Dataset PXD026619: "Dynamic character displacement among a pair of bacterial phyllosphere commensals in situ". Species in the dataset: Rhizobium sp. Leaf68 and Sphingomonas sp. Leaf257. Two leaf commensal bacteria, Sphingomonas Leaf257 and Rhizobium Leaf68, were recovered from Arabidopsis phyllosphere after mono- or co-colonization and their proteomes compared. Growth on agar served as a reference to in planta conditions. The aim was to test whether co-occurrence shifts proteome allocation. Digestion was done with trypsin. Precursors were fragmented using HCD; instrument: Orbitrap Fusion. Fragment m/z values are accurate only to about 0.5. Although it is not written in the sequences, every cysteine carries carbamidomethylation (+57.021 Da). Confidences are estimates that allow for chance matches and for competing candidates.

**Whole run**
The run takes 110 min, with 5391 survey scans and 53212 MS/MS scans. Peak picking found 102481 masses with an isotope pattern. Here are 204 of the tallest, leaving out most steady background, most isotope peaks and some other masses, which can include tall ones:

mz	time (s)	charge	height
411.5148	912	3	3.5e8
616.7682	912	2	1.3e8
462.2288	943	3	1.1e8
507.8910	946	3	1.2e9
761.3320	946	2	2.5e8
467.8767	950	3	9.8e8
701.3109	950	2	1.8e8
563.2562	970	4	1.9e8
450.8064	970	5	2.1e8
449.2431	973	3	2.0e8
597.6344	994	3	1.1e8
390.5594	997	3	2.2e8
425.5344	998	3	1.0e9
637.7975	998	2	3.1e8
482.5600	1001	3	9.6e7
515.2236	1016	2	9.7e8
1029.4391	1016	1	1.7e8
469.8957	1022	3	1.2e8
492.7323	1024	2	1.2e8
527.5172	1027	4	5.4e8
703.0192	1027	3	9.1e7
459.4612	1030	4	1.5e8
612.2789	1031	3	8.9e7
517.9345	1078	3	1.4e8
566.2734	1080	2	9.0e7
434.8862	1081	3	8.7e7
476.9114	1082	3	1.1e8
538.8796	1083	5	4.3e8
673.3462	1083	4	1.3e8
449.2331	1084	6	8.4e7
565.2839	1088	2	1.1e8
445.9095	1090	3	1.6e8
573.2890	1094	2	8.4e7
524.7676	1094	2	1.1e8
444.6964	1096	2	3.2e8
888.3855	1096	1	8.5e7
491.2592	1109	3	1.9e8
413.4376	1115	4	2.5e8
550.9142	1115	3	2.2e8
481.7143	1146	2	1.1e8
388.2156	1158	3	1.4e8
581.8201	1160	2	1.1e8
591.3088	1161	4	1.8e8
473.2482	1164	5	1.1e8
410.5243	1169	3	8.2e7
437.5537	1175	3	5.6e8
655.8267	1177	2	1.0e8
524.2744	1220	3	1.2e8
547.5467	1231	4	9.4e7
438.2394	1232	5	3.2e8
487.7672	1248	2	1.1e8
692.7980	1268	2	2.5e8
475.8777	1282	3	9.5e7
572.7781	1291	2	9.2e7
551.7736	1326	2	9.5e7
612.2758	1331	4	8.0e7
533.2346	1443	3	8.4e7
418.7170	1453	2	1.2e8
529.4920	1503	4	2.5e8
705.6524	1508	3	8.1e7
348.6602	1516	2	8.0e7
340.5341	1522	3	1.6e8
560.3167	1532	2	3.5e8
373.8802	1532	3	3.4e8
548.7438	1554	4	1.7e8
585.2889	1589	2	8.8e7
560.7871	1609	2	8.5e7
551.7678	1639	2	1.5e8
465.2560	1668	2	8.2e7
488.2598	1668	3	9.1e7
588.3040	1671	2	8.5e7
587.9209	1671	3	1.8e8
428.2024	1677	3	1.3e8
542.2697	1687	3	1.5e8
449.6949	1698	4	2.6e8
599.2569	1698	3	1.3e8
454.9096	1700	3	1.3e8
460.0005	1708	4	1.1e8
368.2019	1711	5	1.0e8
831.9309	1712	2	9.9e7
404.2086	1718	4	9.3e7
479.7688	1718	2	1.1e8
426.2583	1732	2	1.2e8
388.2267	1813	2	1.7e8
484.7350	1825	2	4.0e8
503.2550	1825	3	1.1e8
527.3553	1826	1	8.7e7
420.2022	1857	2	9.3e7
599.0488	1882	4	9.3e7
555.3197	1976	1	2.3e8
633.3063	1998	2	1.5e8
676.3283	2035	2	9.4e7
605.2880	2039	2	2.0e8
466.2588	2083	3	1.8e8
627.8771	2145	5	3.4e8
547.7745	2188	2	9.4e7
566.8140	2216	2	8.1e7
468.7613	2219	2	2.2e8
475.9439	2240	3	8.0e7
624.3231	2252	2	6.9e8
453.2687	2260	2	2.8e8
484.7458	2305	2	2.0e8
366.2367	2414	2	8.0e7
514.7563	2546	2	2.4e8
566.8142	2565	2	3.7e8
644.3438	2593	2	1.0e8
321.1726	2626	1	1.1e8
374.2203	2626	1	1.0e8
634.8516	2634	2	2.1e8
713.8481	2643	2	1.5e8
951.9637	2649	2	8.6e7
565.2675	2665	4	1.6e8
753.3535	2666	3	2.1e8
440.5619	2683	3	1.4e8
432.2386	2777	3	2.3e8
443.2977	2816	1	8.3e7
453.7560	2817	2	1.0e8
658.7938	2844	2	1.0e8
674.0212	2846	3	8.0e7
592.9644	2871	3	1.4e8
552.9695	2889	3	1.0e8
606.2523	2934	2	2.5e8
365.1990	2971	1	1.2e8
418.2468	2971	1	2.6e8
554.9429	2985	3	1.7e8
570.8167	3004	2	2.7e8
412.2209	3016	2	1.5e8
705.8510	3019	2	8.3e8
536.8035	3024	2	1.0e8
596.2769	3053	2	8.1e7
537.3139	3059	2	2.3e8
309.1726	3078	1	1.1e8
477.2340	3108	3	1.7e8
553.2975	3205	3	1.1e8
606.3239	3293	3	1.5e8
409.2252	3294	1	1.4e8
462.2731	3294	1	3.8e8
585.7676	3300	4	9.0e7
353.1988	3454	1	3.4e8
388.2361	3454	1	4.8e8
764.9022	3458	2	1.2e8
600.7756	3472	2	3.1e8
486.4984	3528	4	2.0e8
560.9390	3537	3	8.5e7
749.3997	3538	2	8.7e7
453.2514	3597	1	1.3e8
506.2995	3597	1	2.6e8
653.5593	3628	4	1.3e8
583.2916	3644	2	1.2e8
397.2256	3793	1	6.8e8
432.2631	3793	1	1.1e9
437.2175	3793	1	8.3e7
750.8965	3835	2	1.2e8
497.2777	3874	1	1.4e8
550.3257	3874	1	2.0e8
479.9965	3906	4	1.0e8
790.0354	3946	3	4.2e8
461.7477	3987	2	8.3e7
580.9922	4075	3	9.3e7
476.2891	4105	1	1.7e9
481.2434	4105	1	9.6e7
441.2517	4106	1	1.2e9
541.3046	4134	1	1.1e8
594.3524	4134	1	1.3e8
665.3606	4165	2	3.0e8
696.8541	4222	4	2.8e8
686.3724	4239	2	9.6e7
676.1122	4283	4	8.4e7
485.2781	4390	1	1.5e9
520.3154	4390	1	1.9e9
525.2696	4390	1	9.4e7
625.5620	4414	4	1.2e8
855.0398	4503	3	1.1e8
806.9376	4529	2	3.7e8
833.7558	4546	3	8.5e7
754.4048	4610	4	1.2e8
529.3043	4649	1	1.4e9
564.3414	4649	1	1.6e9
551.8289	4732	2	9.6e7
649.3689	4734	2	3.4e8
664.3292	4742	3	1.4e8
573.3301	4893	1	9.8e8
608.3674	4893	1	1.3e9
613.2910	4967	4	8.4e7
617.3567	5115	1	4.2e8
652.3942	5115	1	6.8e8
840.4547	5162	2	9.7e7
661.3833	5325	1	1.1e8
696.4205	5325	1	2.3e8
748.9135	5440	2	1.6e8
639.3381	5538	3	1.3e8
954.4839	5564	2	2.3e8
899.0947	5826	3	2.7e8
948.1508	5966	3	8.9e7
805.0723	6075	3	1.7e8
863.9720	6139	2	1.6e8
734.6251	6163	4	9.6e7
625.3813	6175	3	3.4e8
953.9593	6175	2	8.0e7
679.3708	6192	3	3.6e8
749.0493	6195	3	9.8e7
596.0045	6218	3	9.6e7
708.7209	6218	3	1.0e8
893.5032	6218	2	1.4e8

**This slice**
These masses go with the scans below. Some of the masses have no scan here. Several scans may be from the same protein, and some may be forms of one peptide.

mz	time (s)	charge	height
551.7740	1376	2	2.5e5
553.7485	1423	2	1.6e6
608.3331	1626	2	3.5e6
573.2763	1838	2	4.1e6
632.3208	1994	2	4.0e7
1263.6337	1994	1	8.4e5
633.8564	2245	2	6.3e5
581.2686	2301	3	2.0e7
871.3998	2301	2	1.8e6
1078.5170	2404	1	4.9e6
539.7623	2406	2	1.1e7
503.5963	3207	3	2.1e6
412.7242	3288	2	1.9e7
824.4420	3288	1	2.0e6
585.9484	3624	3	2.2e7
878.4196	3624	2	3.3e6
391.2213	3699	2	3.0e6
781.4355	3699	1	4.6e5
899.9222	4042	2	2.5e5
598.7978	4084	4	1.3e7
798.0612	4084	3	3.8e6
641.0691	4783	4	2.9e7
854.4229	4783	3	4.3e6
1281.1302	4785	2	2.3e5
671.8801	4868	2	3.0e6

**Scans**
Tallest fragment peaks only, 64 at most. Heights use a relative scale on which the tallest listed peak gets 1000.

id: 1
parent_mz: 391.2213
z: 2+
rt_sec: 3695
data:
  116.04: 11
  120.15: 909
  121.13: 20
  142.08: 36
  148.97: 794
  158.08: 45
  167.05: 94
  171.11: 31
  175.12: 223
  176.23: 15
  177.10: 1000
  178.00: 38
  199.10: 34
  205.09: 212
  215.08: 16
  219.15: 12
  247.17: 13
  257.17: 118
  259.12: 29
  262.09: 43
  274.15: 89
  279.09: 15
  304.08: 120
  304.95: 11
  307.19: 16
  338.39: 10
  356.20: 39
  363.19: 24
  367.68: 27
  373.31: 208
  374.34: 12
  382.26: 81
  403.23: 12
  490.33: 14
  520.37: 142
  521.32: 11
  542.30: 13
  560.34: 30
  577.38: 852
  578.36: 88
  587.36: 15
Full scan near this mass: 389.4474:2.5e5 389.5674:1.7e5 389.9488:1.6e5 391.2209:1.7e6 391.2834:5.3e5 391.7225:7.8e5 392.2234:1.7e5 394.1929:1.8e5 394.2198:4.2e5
Candidate sequences: {"GFGFVVR": "99%"}
Matched peaks:
120.15 immonium F
158.08 y1-NH3
175.12 y1
177.10 a2
205.09 b2
257.17 y2-NH3
262.09 b3
274.15 y2
356.20 y3-NH3
373.31 y3
374.34 y3 M+1
382.26 precursor-H2O²⁺
520.37 y4
521.32 y4 M+1
560.34 y5-NH3
577.38 y5
578.36 y5 M+1

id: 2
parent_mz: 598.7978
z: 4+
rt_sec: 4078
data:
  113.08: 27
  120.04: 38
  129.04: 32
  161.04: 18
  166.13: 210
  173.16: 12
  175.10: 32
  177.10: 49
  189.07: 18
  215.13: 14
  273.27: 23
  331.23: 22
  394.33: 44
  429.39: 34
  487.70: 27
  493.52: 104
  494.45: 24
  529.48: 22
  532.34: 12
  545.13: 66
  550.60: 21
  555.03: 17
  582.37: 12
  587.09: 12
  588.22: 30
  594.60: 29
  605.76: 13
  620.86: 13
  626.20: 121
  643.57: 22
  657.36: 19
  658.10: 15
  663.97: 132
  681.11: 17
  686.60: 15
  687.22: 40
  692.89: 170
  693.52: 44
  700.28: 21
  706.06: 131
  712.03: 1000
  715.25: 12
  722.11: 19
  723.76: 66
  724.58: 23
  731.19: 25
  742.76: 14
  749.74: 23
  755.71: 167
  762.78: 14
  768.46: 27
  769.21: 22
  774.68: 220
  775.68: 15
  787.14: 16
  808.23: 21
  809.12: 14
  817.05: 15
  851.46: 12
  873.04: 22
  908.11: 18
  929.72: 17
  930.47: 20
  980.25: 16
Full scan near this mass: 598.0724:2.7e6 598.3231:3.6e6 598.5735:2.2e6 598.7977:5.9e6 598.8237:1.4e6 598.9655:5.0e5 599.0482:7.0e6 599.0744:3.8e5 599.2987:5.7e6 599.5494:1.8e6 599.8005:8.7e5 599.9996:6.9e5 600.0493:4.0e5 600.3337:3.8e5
Candidate sequences: {"AGMGSLNEGDRLQFEIEVDRR": "99%"}
Matched peaks:
120.04 immonium F
129.04 b2
166.13 y2²⁺
175.10 y1
273.27 y4²⁺
331.23 y2
394.33 y6²⁺
626.20 y15³⁺
663.97 y16³⁺
692.89 y17³⁺
706.06 y18-H2O³⁺ or y18-NH3³⁺
712.03 y18³⁺
731.19 y11²⁺
755.71 y19³⁺
774.68 y20³⁺

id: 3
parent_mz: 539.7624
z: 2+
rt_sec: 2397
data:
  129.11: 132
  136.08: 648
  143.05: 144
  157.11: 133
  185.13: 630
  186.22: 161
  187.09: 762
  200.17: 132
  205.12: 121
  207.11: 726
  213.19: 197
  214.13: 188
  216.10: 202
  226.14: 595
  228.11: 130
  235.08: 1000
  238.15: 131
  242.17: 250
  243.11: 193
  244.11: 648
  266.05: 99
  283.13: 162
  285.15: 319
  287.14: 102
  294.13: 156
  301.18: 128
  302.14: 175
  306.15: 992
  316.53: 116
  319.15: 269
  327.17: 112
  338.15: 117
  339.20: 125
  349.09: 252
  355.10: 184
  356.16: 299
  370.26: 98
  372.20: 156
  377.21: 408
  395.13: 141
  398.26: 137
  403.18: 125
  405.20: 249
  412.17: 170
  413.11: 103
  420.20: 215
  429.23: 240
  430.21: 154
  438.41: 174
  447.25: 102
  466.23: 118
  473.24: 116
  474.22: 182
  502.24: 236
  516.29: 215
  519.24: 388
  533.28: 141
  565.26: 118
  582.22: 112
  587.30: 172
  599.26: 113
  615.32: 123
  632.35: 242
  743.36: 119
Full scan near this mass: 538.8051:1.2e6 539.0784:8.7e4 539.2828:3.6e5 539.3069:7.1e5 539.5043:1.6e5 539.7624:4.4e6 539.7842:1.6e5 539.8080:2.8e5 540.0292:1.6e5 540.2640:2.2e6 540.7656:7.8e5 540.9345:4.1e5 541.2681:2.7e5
Candidate sequences: {"YAAVNLQNEG": "99%"}
Matched peaks:
187.09 y2-H2O
205.12 y2
207.11 a2
235.08 b2
302.14 y3-NH3
306.15 b3
319.15 y3
377.21 a4
405.20 b4
447.25 y4
502.24 b5-NH3
519.24 b5
615.32 b6-NH3
632.35 b6
743.36 b7-NH3

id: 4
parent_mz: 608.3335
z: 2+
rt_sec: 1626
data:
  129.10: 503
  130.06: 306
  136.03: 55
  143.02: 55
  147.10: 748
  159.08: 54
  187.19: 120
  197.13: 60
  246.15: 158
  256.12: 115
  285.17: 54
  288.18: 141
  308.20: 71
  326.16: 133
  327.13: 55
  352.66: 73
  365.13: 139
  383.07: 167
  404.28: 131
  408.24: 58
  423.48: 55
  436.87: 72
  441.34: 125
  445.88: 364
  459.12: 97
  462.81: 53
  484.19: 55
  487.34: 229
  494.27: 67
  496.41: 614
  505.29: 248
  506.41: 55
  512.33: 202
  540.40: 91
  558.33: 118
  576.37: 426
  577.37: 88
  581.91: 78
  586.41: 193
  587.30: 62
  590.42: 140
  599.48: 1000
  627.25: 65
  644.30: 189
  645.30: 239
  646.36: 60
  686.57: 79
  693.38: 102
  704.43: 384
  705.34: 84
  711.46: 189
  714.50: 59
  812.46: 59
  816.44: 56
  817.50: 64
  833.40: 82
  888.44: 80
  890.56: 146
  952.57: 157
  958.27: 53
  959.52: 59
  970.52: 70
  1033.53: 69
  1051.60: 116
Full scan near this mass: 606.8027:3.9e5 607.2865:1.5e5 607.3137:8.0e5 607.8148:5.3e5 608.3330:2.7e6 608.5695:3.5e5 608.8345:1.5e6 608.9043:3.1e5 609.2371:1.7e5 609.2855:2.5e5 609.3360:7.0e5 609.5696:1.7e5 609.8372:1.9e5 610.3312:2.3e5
Candidate sequences: {"(pyro)-QLTGEKATGTVK": "99%"}
Matched peaks:
129.10 y1-H2O
147.10 y1
197.13 a2
246.15 y2
308.20 b3-H2O
326.16 b3
352.66 y7²⁺
365.13 b4-H2O
383.07 b4
404.28 y4
408.24 y8-H2O²⁺
445.88 y9²⁺
484.19 a5
487.34 y5-H2O or y10-H2O²⁺
494.27 b5-H2O
496.41 y10²⁺
505.29 y5
506.41 y5 M+1
512.33 b5
558.33 y6-H2O
576.37 y6
577.37 y6 M+1
599.48 precursor-H2O²⁺
693.38 b7-H2O
704.43 y7
705.34 y7 M+1
711.46 b7
812.46 b8
816.44 y8-NH3
833.40 y8
890.56 y9
952.57 b10-H2O
970.52 b10
1051.60 b11-H2O

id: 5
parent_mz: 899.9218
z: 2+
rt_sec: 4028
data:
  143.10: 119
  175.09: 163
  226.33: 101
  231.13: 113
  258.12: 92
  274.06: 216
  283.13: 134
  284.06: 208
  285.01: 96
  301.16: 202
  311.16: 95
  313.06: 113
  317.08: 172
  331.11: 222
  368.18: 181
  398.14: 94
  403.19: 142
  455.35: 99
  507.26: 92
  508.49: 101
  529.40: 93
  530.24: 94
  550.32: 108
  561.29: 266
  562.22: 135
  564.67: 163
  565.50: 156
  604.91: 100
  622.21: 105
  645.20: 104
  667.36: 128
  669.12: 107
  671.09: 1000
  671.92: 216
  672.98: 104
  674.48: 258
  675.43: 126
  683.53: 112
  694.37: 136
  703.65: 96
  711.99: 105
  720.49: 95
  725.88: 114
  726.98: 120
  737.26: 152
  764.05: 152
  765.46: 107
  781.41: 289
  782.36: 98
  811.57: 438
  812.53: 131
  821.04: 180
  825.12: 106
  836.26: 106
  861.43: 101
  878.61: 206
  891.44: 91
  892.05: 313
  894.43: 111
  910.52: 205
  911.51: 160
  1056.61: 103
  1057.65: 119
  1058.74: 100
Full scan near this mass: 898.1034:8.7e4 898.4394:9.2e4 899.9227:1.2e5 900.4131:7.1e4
Candidate sequences: {"(carb)-DDGQPDAFVHISAVER": "85%"}
Matched peaks:
175.09 y1
274.06 b2
313.06 b3-H2O
331.11 b3
403.19 y3
529.40 y9²⁺
561.29 y5
671.09 y12²⁺ or b6
674.48 y6
675.43 y6 M+1
811.57 y7
812.53 y7 M+1
821.04 y15²⁺
910.52 y8
1057.65 y9
1058.74 y9 M+1

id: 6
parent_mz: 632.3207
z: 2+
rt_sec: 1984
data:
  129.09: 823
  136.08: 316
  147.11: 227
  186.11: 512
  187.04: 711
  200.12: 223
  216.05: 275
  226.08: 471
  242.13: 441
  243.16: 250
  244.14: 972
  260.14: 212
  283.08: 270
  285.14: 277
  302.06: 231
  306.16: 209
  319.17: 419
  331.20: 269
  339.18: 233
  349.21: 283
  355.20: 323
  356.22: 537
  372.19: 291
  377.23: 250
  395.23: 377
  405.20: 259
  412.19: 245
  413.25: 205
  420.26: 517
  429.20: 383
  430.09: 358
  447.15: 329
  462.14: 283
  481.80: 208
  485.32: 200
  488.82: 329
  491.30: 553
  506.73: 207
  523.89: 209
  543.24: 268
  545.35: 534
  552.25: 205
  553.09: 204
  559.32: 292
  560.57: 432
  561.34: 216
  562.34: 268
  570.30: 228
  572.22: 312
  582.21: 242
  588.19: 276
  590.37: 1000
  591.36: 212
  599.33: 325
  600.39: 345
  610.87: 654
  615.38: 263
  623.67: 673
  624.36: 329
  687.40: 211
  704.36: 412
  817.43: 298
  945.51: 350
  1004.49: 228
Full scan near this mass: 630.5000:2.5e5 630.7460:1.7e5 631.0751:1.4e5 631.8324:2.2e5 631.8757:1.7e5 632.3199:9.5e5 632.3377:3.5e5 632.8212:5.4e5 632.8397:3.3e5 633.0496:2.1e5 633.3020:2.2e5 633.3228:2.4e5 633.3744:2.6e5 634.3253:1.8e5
Against scan 3, this peptide measures about 185.12 Da heavier. Recurring here: that scan's y3 and y4. Shifted by that mass: that scan's b2 to 420.26 (b4 here), b3 to 491.30 (b5 here), b4 to 590.37 (b6 here), b5 to 704.36 (b7 here), b6 to 817.43 (b8 here).
Candidate sequences: {"GKYAAVNLQNEG": "99%"}
Matched peaks:
136.08 immonium Y
186.11 b2
319.17 y3
331.20 b3-H2O
349.21 b3
420.26 b4
447.15 y4
491.30 b5
543.24 y5-NH3
562.34 a6
590.37 b6
591.36 b6 M+1
623.67 precursor-H2O²⁺
687.40 b7-NH3
704.36 b7
817.43 b8
945.51 b9

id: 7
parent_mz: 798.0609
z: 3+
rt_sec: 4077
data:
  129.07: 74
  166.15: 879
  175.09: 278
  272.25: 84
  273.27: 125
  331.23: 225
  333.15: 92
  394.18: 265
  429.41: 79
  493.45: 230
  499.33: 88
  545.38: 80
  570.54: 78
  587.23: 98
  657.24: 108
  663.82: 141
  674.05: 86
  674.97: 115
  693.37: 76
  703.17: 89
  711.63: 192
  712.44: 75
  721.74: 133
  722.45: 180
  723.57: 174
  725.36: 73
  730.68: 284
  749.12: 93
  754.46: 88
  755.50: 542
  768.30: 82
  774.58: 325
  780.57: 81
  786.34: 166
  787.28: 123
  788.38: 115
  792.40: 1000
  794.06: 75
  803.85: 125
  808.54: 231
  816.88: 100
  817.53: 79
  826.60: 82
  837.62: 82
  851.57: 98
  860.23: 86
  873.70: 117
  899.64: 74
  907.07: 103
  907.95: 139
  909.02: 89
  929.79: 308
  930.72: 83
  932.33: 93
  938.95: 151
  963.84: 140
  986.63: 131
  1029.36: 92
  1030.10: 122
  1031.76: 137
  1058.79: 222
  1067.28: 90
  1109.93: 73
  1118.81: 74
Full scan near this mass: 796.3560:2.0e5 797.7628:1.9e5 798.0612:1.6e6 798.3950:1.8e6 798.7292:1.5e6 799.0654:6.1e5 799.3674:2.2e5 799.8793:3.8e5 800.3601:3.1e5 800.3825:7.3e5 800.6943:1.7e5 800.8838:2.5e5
The same neutral mass as scan 2, at another charge and at about the same time. Shared peaks include scan 2's y1, y2, y2²⁺, y4²⁺, y6²⁺, y16³⁺, y19³⁺ and y20³⁺.
Candidate sequences: {"AGMGSLNEGDRLQFEIEVDRR": "99%"}
Matched peaks:
129.07 b2
166.15 y2²⁺
175.09 y1
273.27 y4²⁺
331.23 y2
394.18 y6²⁺
499.33 b6-H2O
545.38 y4
663.82 y16³⁺
755.50 y19³⁺
774.58 y20³⁺
792.40 precursor-H2O³⁺
803.85 b15²⁺
816.88 y13²⁺
860.23 b16²⁺
899.64 y7-NH3
932.33 b10
938.95 y15²⁺
1031.76 b19²⁺
1067.28 y18²⁺
1109.93 b20²⁺

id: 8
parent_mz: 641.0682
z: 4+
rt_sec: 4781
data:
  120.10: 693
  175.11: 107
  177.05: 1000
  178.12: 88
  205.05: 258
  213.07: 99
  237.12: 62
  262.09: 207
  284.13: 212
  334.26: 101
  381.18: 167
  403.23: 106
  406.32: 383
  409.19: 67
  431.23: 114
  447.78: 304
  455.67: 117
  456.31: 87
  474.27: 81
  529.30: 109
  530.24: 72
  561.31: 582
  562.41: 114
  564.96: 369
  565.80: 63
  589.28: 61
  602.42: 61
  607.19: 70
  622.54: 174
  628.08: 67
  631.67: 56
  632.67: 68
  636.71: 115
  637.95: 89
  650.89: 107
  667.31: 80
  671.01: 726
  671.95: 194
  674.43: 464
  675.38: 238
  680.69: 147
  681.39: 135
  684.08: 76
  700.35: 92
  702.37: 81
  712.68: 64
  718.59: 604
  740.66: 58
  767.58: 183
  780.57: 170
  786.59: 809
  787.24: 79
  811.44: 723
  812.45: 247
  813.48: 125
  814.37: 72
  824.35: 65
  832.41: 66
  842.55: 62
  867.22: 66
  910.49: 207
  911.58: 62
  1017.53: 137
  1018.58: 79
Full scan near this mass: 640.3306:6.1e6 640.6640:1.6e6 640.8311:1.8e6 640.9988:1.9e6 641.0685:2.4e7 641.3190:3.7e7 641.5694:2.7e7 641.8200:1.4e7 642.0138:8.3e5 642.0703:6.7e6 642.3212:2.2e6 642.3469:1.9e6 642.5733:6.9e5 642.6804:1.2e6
Relative to scan 5, the neutral mass is about 762.41 Da heavier. Recurring here: scan 5's y1, y3, y5, y6, y7, y8 and y9²⁺.
Candidate sequences: {"GFGFIQRDDGQPDAFVHISAVER": "99%"}
Matched peaks:
120.10 immonium F
175.11 y1
177.05 a2
205.05 b2
262.09 b3
381.18 a4
403.23 y3
406.32 y7²⁺
409.19 b4
447.78 y12³⁺
455.67 y8²⁺
474.27 y4
529.30 y9²⁺
561.31 y5
562.41 y5 M+1
564.96 y10²⁺
602.42 b11-H2O²⁺
622.54 y11²⁺
636.71 precursor-H2O⁴⁺
650.89 b12-H2O²⁺
671.01 y12²⁺
674.43 y6
675.38 y6 M+1
680.69 y18³⁺
718.59 y19³⁺
767.58 y20³⁺
786.59 y21³⁺
811.44 y7
812.45 y7 M+1
910.49 y8
911.58 y8 M+1

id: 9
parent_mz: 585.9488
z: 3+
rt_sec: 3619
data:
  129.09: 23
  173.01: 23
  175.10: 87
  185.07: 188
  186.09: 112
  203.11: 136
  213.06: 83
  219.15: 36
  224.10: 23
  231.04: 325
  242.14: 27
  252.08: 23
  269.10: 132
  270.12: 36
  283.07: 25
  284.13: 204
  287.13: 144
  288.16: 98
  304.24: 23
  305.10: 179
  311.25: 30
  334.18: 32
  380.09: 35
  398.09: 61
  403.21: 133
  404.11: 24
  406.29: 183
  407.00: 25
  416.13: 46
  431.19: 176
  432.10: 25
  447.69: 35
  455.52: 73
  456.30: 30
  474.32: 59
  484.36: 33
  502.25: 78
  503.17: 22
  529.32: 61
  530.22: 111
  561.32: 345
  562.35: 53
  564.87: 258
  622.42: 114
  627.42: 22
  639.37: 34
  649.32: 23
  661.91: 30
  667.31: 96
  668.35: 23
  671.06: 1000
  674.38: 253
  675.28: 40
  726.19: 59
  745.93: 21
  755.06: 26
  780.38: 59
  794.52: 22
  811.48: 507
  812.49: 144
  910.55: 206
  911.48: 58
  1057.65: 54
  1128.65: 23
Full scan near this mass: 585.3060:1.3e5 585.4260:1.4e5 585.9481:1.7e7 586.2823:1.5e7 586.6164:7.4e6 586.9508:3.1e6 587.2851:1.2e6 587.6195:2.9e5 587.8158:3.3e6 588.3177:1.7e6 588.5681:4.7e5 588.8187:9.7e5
Relative to scan 5, this peptide measures about 43.00 Da lighter. Recurring here: scan 5's y1, y3, y5, y6, y7, y8, y9 and y9²⁺. Shifted by that mass: scan 5's b2 to 231.04.
Candidate sequences: {"DDGQPDAFVHISAVER": "99%"}
Matched peaks:
175.10 y1
203.11 a2
213.06 b2-H2O
231.04 b2
287.13 y2-NH3
304.24 y2
398.09 b4-H2O
403.21 y3
404.11 y3 M+1
406.29 y7²⁺
416.13 b4
474.32 y4
529.32 y9²⁺
561.32 y5
562.35 y5 M+1
564.87 y10²⁺
622.42 y11²⁺
671.06 y12²⁺
674.38 y6
675.28 y6 M+1
794.52 y7-NH3
811.48 y7
812.49 y7 M+1
910.55 y8
911.48 y8 M+1
1057.65 y9
1128.65 y10

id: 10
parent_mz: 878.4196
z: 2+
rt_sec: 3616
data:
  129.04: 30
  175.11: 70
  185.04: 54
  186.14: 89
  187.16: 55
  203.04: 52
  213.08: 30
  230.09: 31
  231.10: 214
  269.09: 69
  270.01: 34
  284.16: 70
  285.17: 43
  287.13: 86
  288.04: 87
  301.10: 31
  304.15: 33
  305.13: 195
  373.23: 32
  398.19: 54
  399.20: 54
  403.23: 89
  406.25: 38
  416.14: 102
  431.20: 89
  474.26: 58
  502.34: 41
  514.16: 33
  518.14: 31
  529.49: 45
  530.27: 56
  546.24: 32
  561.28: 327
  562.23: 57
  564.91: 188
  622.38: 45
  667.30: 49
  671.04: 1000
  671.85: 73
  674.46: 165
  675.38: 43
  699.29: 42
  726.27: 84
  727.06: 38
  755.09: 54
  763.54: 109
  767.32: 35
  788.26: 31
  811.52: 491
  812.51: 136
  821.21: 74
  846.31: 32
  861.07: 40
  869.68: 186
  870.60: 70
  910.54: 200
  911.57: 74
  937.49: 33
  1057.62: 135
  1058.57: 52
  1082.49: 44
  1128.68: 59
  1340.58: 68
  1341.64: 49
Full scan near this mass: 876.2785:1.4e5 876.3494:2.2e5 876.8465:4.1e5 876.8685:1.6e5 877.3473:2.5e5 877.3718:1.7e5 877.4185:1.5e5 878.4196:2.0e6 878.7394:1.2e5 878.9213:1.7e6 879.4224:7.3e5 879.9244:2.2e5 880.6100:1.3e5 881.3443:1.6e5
Same neutral mass as scan 9, at another charge and at about the same time. Recurring here: scan 9's y7, y8, y9, y9²⁺, y10, y10²⁺, y11²⁺ and y12²⁺.
Candidate sequences: {"DDGQPDAFVHISAVER": "99%"}
Matched peaks:
175.11 y1
203.04 a2
213.08 b2-H2O
231.10 b2
287.13 y2-NH3
288.04 b3
304.15 y2
398.19 b4-H2O
399.20 b4-NH3
403.23 y3
416.14 b4
474.26 y4
529.49 y9²⁺
561.28 y5
562.23 y5 M+1
564.91 y10²⁺
622.38 y11²⁺
671.04 y12²⁺
674.46 y6
675.38 y6 M+1
699.29 b7
763.54 y14²⁺
811.52 y7
812.51 y7 M+1
846.31 b8
869.68 precursor-H2O²⁺
910.54 y8
911.57 y8 M+1
1057.62 y9
1058.57 y9 M+1
1082.49 b10
1128.68 y10

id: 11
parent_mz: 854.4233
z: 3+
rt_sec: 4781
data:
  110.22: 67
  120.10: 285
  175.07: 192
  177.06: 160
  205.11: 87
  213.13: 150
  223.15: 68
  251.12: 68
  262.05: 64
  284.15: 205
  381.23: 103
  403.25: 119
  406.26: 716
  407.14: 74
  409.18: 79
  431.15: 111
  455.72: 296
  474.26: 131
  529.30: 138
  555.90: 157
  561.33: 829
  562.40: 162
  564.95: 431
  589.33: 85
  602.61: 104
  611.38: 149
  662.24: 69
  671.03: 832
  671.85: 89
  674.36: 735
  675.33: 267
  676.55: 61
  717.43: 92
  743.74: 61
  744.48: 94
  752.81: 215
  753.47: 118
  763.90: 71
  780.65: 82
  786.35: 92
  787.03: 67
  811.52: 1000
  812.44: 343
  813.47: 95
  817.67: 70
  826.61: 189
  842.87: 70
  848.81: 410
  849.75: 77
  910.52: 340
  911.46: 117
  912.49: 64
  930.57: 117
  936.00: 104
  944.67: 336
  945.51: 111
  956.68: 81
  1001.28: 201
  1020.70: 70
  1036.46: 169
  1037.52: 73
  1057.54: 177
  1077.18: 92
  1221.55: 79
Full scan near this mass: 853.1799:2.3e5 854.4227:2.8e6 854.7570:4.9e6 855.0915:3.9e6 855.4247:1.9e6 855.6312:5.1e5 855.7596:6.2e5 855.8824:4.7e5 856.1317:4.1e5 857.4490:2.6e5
Same neutral mass as scan 8, at another charge and at about the same time. The peaks in common include scan 8's y7, y7²⁺, y8, y8²⁺, y9²⁺, y10²⁺, y12²⁺ and y21³⁺.
Candidate sequences: {"GFGFIQRDDGQPDAFVHISAVER": "99%"}
Matched peaks:
110.22 immonium H
120.10 immonium F
175.07 y1
177.06 a2
205.11 b2
262.05 b3
403.25 y3
406.26 y7²⁺
409.18 b4
455.72 y8²⁺
474.26 y4
529.30 y9²⁺
561.33 y5
562.40 y5 M+1
564.95 y10²⁺
611.38 b11²⁺
671.03 y12²⁺
674.36 y6
675.33 y6 M+1
717.43 b13²⁺
743.74 b14-H2O²⁺
752.81 b14²⁺
786.35 y21³⁺
811.52 y7
812.44 y7 M+1
826.61 b15²⁺
910.52 y8
911.46 y8 M+1
944.67 b17²⁺
956.68 y17²⁺
1001.28 b18²⁺
1020.70 y18²⁺
1036.46 b9
1037.52 b9 M+1
1057.54 y9
1077.18 y19²⁺
1221.55 b11

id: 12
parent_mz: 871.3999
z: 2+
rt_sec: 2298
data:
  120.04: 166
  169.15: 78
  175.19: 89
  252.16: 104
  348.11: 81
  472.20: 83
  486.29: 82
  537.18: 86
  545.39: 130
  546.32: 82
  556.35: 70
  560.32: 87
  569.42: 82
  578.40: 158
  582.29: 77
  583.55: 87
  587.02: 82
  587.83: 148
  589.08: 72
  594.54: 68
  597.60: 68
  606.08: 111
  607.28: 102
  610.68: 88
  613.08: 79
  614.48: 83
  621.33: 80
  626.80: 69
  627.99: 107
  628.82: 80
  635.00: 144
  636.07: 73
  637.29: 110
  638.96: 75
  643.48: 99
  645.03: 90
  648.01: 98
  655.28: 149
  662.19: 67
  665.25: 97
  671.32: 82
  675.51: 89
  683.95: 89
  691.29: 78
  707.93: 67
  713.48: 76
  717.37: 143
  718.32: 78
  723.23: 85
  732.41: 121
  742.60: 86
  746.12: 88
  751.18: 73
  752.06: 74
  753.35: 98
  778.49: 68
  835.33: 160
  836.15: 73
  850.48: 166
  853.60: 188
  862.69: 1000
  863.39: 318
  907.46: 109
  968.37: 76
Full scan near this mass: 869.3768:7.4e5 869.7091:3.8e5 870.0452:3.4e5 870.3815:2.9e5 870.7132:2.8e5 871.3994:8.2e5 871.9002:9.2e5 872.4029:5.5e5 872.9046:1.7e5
Candidate sequences: {"GGFGGGGGGFRGGGGGGFGGGR": "90%"}
Matched peaks:
120.04 immonium F
175.19 y1
348.11 a5
472.20 b7-H2O
626.80 y15²⁺
655.28 y16²⁺
683.95 y17²⁺
723.23 a10
751.18 b10
778.49 y10
835.33 y11
836.15 y11 M+1
862.69 precursor-H2O²⁺
863.39 precursor-NH3²⁺
907.46 b11

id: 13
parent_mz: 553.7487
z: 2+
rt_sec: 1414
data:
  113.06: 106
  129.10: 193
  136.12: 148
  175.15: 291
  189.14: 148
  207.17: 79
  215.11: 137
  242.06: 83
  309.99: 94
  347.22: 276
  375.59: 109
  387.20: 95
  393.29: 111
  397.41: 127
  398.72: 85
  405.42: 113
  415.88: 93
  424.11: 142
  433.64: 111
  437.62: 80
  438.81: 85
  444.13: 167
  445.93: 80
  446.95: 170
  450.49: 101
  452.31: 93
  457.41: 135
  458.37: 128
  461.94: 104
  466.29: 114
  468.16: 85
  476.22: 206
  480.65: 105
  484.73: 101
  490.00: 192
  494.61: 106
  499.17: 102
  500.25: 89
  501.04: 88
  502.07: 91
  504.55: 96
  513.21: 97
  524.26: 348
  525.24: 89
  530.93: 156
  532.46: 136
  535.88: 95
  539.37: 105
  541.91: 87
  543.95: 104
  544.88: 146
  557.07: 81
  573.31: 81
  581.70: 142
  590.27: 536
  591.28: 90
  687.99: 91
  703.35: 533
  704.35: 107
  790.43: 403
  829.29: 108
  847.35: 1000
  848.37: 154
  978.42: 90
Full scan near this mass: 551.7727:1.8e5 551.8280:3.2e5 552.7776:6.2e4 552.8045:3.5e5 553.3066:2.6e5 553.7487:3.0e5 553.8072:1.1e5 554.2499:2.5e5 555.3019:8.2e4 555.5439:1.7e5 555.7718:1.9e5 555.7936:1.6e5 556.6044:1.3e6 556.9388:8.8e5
Candidate sequences: {"AGMGSLNEGDR": "99%"}
Matched peaks:
129.10 b2
175.15 y1
242.06 b3-H2O
347.22 y3
476.22 y4
499.17 b6-H2O
544.88 precursor-H2O²⁺
590.27 y5
591.28 y5 M+1
703.35 y6
704.35 y6 M+1
790.43 y7
847.35 y8
848.37 y8 M+1
978.42 y9

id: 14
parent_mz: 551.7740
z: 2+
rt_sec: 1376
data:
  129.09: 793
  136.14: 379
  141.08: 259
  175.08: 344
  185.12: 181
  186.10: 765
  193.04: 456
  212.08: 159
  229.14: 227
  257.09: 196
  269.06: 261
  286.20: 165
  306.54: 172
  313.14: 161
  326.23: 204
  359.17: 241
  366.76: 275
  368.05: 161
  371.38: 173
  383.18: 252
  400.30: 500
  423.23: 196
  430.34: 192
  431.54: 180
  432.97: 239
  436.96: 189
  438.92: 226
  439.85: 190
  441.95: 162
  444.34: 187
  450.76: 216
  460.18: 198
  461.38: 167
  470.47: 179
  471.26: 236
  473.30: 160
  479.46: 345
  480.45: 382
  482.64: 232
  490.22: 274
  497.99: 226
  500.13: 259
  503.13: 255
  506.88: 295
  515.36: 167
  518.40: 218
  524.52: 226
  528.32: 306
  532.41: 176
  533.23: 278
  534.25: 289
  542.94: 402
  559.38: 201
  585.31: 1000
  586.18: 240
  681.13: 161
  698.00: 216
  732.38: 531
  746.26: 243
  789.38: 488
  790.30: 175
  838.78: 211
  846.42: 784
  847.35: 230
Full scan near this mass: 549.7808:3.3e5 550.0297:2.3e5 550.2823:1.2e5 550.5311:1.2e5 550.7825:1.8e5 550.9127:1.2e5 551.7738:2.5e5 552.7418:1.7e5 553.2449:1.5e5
Candidate sequences: {"GGAAGGFGGAPQR": "99%"}
Matched peaks:
175.08 y1
186.10 b3
229.14 a4
257.09 b4
286.20 a5 or y2-NH3
366.76 y7²⁺
383.18 y3-NH3
400.30 y3
471.26 y4
500.13 b7-H2O
528.32 y5
542.94 precursor-H2O²⁺
585.31 y6
586.18 y6 M+1
732.38 y7
789.38 y8
790.30 y8 M+1
846.42 y9
847.35 y9 M+1

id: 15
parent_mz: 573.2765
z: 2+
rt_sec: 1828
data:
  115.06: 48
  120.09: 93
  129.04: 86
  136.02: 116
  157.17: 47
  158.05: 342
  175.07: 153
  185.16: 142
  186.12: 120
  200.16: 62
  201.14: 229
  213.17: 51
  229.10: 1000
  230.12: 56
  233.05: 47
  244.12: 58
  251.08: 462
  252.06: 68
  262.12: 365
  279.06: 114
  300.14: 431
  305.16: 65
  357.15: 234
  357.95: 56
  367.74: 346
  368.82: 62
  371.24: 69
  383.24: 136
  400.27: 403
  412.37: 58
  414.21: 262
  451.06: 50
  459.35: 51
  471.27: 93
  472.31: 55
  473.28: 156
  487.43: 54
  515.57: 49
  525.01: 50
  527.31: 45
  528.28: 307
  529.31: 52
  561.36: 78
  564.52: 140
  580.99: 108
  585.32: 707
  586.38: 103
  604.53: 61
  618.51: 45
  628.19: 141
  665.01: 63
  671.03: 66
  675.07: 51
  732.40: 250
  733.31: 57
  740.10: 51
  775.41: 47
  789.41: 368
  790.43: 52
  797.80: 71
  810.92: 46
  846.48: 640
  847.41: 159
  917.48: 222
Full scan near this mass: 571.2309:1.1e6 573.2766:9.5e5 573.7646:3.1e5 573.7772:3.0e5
Relative to scan 14, this peptide measures about 43.01 Da heavier. The peaks in common include scan 14's y1, y3, y4, y5, y6, y7, y8 and y9. Moved by the same mass: scan 14's b3 to 229.10, b4 to 300.14.
Candidate sequences: {"(carb)-GGAAGGFGGAPQR": "90%"}
Matched peaks:
120.09 immonium F
157.17 y1-H2O
158.05 b2
175.07 y1
201.14 a3
229.10 b3
300.14 b4
357.15 b5
383.24 y3-NH3
400.27 y3
414.21 b6
459.35 y10²⁺
471.27 y4
528.28 y5
529.31 y5 M+1
561.36 b7
564.52 precursor-H2O²⁺
585.32 y6
586.38 y6 M+1
732.40 y7
733.31 y7 M+1
789.41 y8
790.43 y8 M+1
846.48 y9
847.41 y9 M+1
917.48 y10

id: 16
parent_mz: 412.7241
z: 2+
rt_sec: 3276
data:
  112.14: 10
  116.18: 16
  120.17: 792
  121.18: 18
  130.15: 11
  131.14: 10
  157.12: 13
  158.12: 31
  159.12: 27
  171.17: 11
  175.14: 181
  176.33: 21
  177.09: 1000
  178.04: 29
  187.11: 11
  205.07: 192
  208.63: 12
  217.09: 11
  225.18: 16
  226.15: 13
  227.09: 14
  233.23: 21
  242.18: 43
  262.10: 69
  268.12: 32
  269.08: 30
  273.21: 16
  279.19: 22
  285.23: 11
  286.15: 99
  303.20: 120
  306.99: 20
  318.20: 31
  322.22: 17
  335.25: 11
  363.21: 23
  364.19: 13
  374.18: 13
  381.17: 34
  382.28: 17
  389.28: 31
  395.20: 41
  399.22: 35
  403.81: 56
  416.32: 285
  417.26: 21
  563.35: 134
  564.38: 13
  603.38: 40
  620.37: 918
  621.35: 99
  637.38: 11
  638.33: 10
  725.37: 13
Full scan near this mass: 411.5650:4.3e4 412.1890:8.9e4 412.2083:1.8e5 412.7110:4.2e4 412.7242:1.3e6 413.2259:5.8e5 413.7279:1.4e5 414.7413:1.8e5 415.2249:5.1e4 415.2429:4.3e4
Relative to scan 8, this peptide measures about 1736.81 Da lighter. Recurring here: that scan's b2, b3 and y1.
Candidate sequences: {"GFGFIQR": "85%"}
Matched peaks:
120.17 immonium F
158.12 y1-NH3
175.14 y1
177.09 a2
205.07 b2
262.10 b3
286.15 y2-NH3
303.20 y2
381.17 a4
399.22 y3-NH3
403.81 precursor-H2O²⁺
416.32 y3
417.26 y3 M+1
563.35 y4
564.38 y4 M+1
603.38 y5-NH3
620.37 y5
621.35 y5 M+1

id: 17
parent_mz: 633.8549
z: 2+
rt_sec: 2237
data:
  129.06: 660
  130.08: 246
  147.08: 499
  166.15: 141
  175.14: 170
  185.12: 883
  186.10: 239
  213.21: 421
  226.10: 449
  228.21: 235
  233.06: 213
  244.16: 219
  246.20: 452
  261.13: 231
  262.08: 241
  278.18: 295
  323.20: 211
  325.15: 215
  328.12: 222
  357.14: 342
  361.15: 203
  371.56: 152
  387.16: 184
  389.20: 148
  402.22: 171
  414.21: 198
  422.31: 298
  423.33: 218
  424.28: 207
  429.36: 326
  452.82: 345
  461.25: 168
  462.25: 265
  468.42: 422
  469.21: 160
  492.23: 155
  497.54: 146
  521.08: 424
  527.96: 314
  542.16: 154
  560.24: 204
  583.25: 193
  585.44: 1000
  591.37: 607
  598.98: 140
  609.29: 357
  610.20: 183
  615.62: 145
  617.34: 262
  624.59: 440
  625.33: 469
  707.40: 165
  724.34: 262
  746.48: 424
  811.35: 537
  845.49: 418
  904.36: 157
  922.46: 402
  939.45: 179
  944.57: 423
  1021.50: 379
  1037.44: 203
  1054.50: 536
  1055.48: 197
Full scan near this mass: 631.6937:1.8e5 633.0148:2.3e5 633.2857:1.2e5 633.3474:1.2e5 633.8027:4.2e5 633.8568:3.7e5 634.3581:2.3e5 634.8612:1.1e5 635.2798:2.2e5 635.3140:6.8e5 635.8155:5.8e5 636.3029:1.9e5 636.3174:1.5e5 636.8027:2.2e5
Candidate sequences: {"PPQVVGEGTGVVK": "99%"}
Matched peaks:
129.06 y1-H2O
147.08 y1
228.21 y2-H2O
246.20 y2
323.20 b3
402.22 y4
422.31 b4
560.24 y6 or b6-H2O
585.44 y12²⁺
624.59 precursor-H2O²⁺
707.40 b7
746.48 y8
845.49 y9
922.46 b10
944.57 y10
1021.50 b11

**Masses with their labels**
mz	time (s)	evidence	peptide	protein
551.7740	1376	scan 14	GGAAGGFGGAPQR	Cold-shock protein (A0A147J7E7)
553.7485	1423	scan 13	AGMGSLNEGDR	Cold-shock protein (A0A147J7E7)
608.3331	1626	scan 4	(pyro)-QLTGEKATGTVK	Cold-shock protein (A0A147J7E7)
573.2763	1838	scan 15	(carb)-GGAAGGFGGAPQR	Cold-shock protein (A0A147J7E7)
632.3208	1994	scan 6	GKYAAVNLQNEG	Cold-shock protein (A0A147J7E7)
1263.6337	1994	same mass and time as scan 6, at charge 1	GKYAAVNLQNEG	Cold-shock protein (A0A147J7E7)
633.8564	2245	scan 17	PPQVVGEGTGVVK	Cold-shock protein (A0A147J7E7)
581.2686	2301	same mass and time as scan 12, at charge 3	GGFGGGGGGFRGGGGGGFGGGR	Cold-shock protein (A0A147J7E7)
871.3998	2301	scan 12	GGFGGGGGGFRGGGGGGFGGGR	Cold-shock protein (A0A147J7E7)
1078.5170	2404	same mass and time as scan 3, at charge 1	YAAVNLQNEG	Cold-shock protein (A0A147J7E7)
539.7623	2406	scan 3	YAAVNLQNEG	Cold-shock protein (A0A147J7E7)
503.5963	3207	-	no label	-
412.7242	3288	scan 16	GFGFIQR	Cold-shock protein (A0A147J7E7)
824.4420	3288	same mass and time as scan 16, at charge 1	GFGFIQR	Cold-shock protein (A0A147J7E7)
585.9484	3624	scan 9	DDGQPDAFVHISAVER	Cold-shock protein (A0A147J7E7)
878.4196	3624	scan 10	DDGQPDAFVHISAVER	Cold-shock protein (A0A147J7E7)
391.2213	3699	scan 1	GFGFVVR	Cold-shock protein (A0A147J7E7)
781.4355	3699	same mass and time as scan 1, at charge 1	GFGFVVR	Cold-shock protein (A0A147J7E7)
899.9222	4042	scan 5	(carb)-DDGQPDAFVHISAVER	Cold-shock protein (A0A147J7E7)
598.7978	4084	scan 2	AGMGSLNEGDRLQFEIEVDRR	Cold-shock protein (A0A147J7E7)
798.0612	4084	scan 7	AGMGSLNEGDRLQFEIEVDRR	Cold-shock protein (A0A147J7E7)
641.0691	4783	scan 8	GFGFIQRDDGQPDAFVHISAVER	Cold-shock protein (A0A147J7E7)
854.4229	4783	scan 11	GFGFIQRDDGQPDAFVHISAVER	Cold-shock protein (A0A147J7E7)
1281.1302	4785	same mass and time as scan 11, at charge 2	GFGFIQRDDGQPDAFVHISAVER	Cold-shock protein (A0A147J7E7)
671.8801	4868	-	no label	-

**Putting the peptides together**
- Scans 1, 2, 3, 4, 5, 6, 7, 8, 9, 10, 11, 12, 13, 14, 15, 16 and 17: 12 peptides of Cold-shock protein (NS258_11310, A0A147J7E7, Sphingomonas sanguinis). These scans cover residues 70-91, 97-109, 116-122, 196-220 and 227-282 of its 282 residues.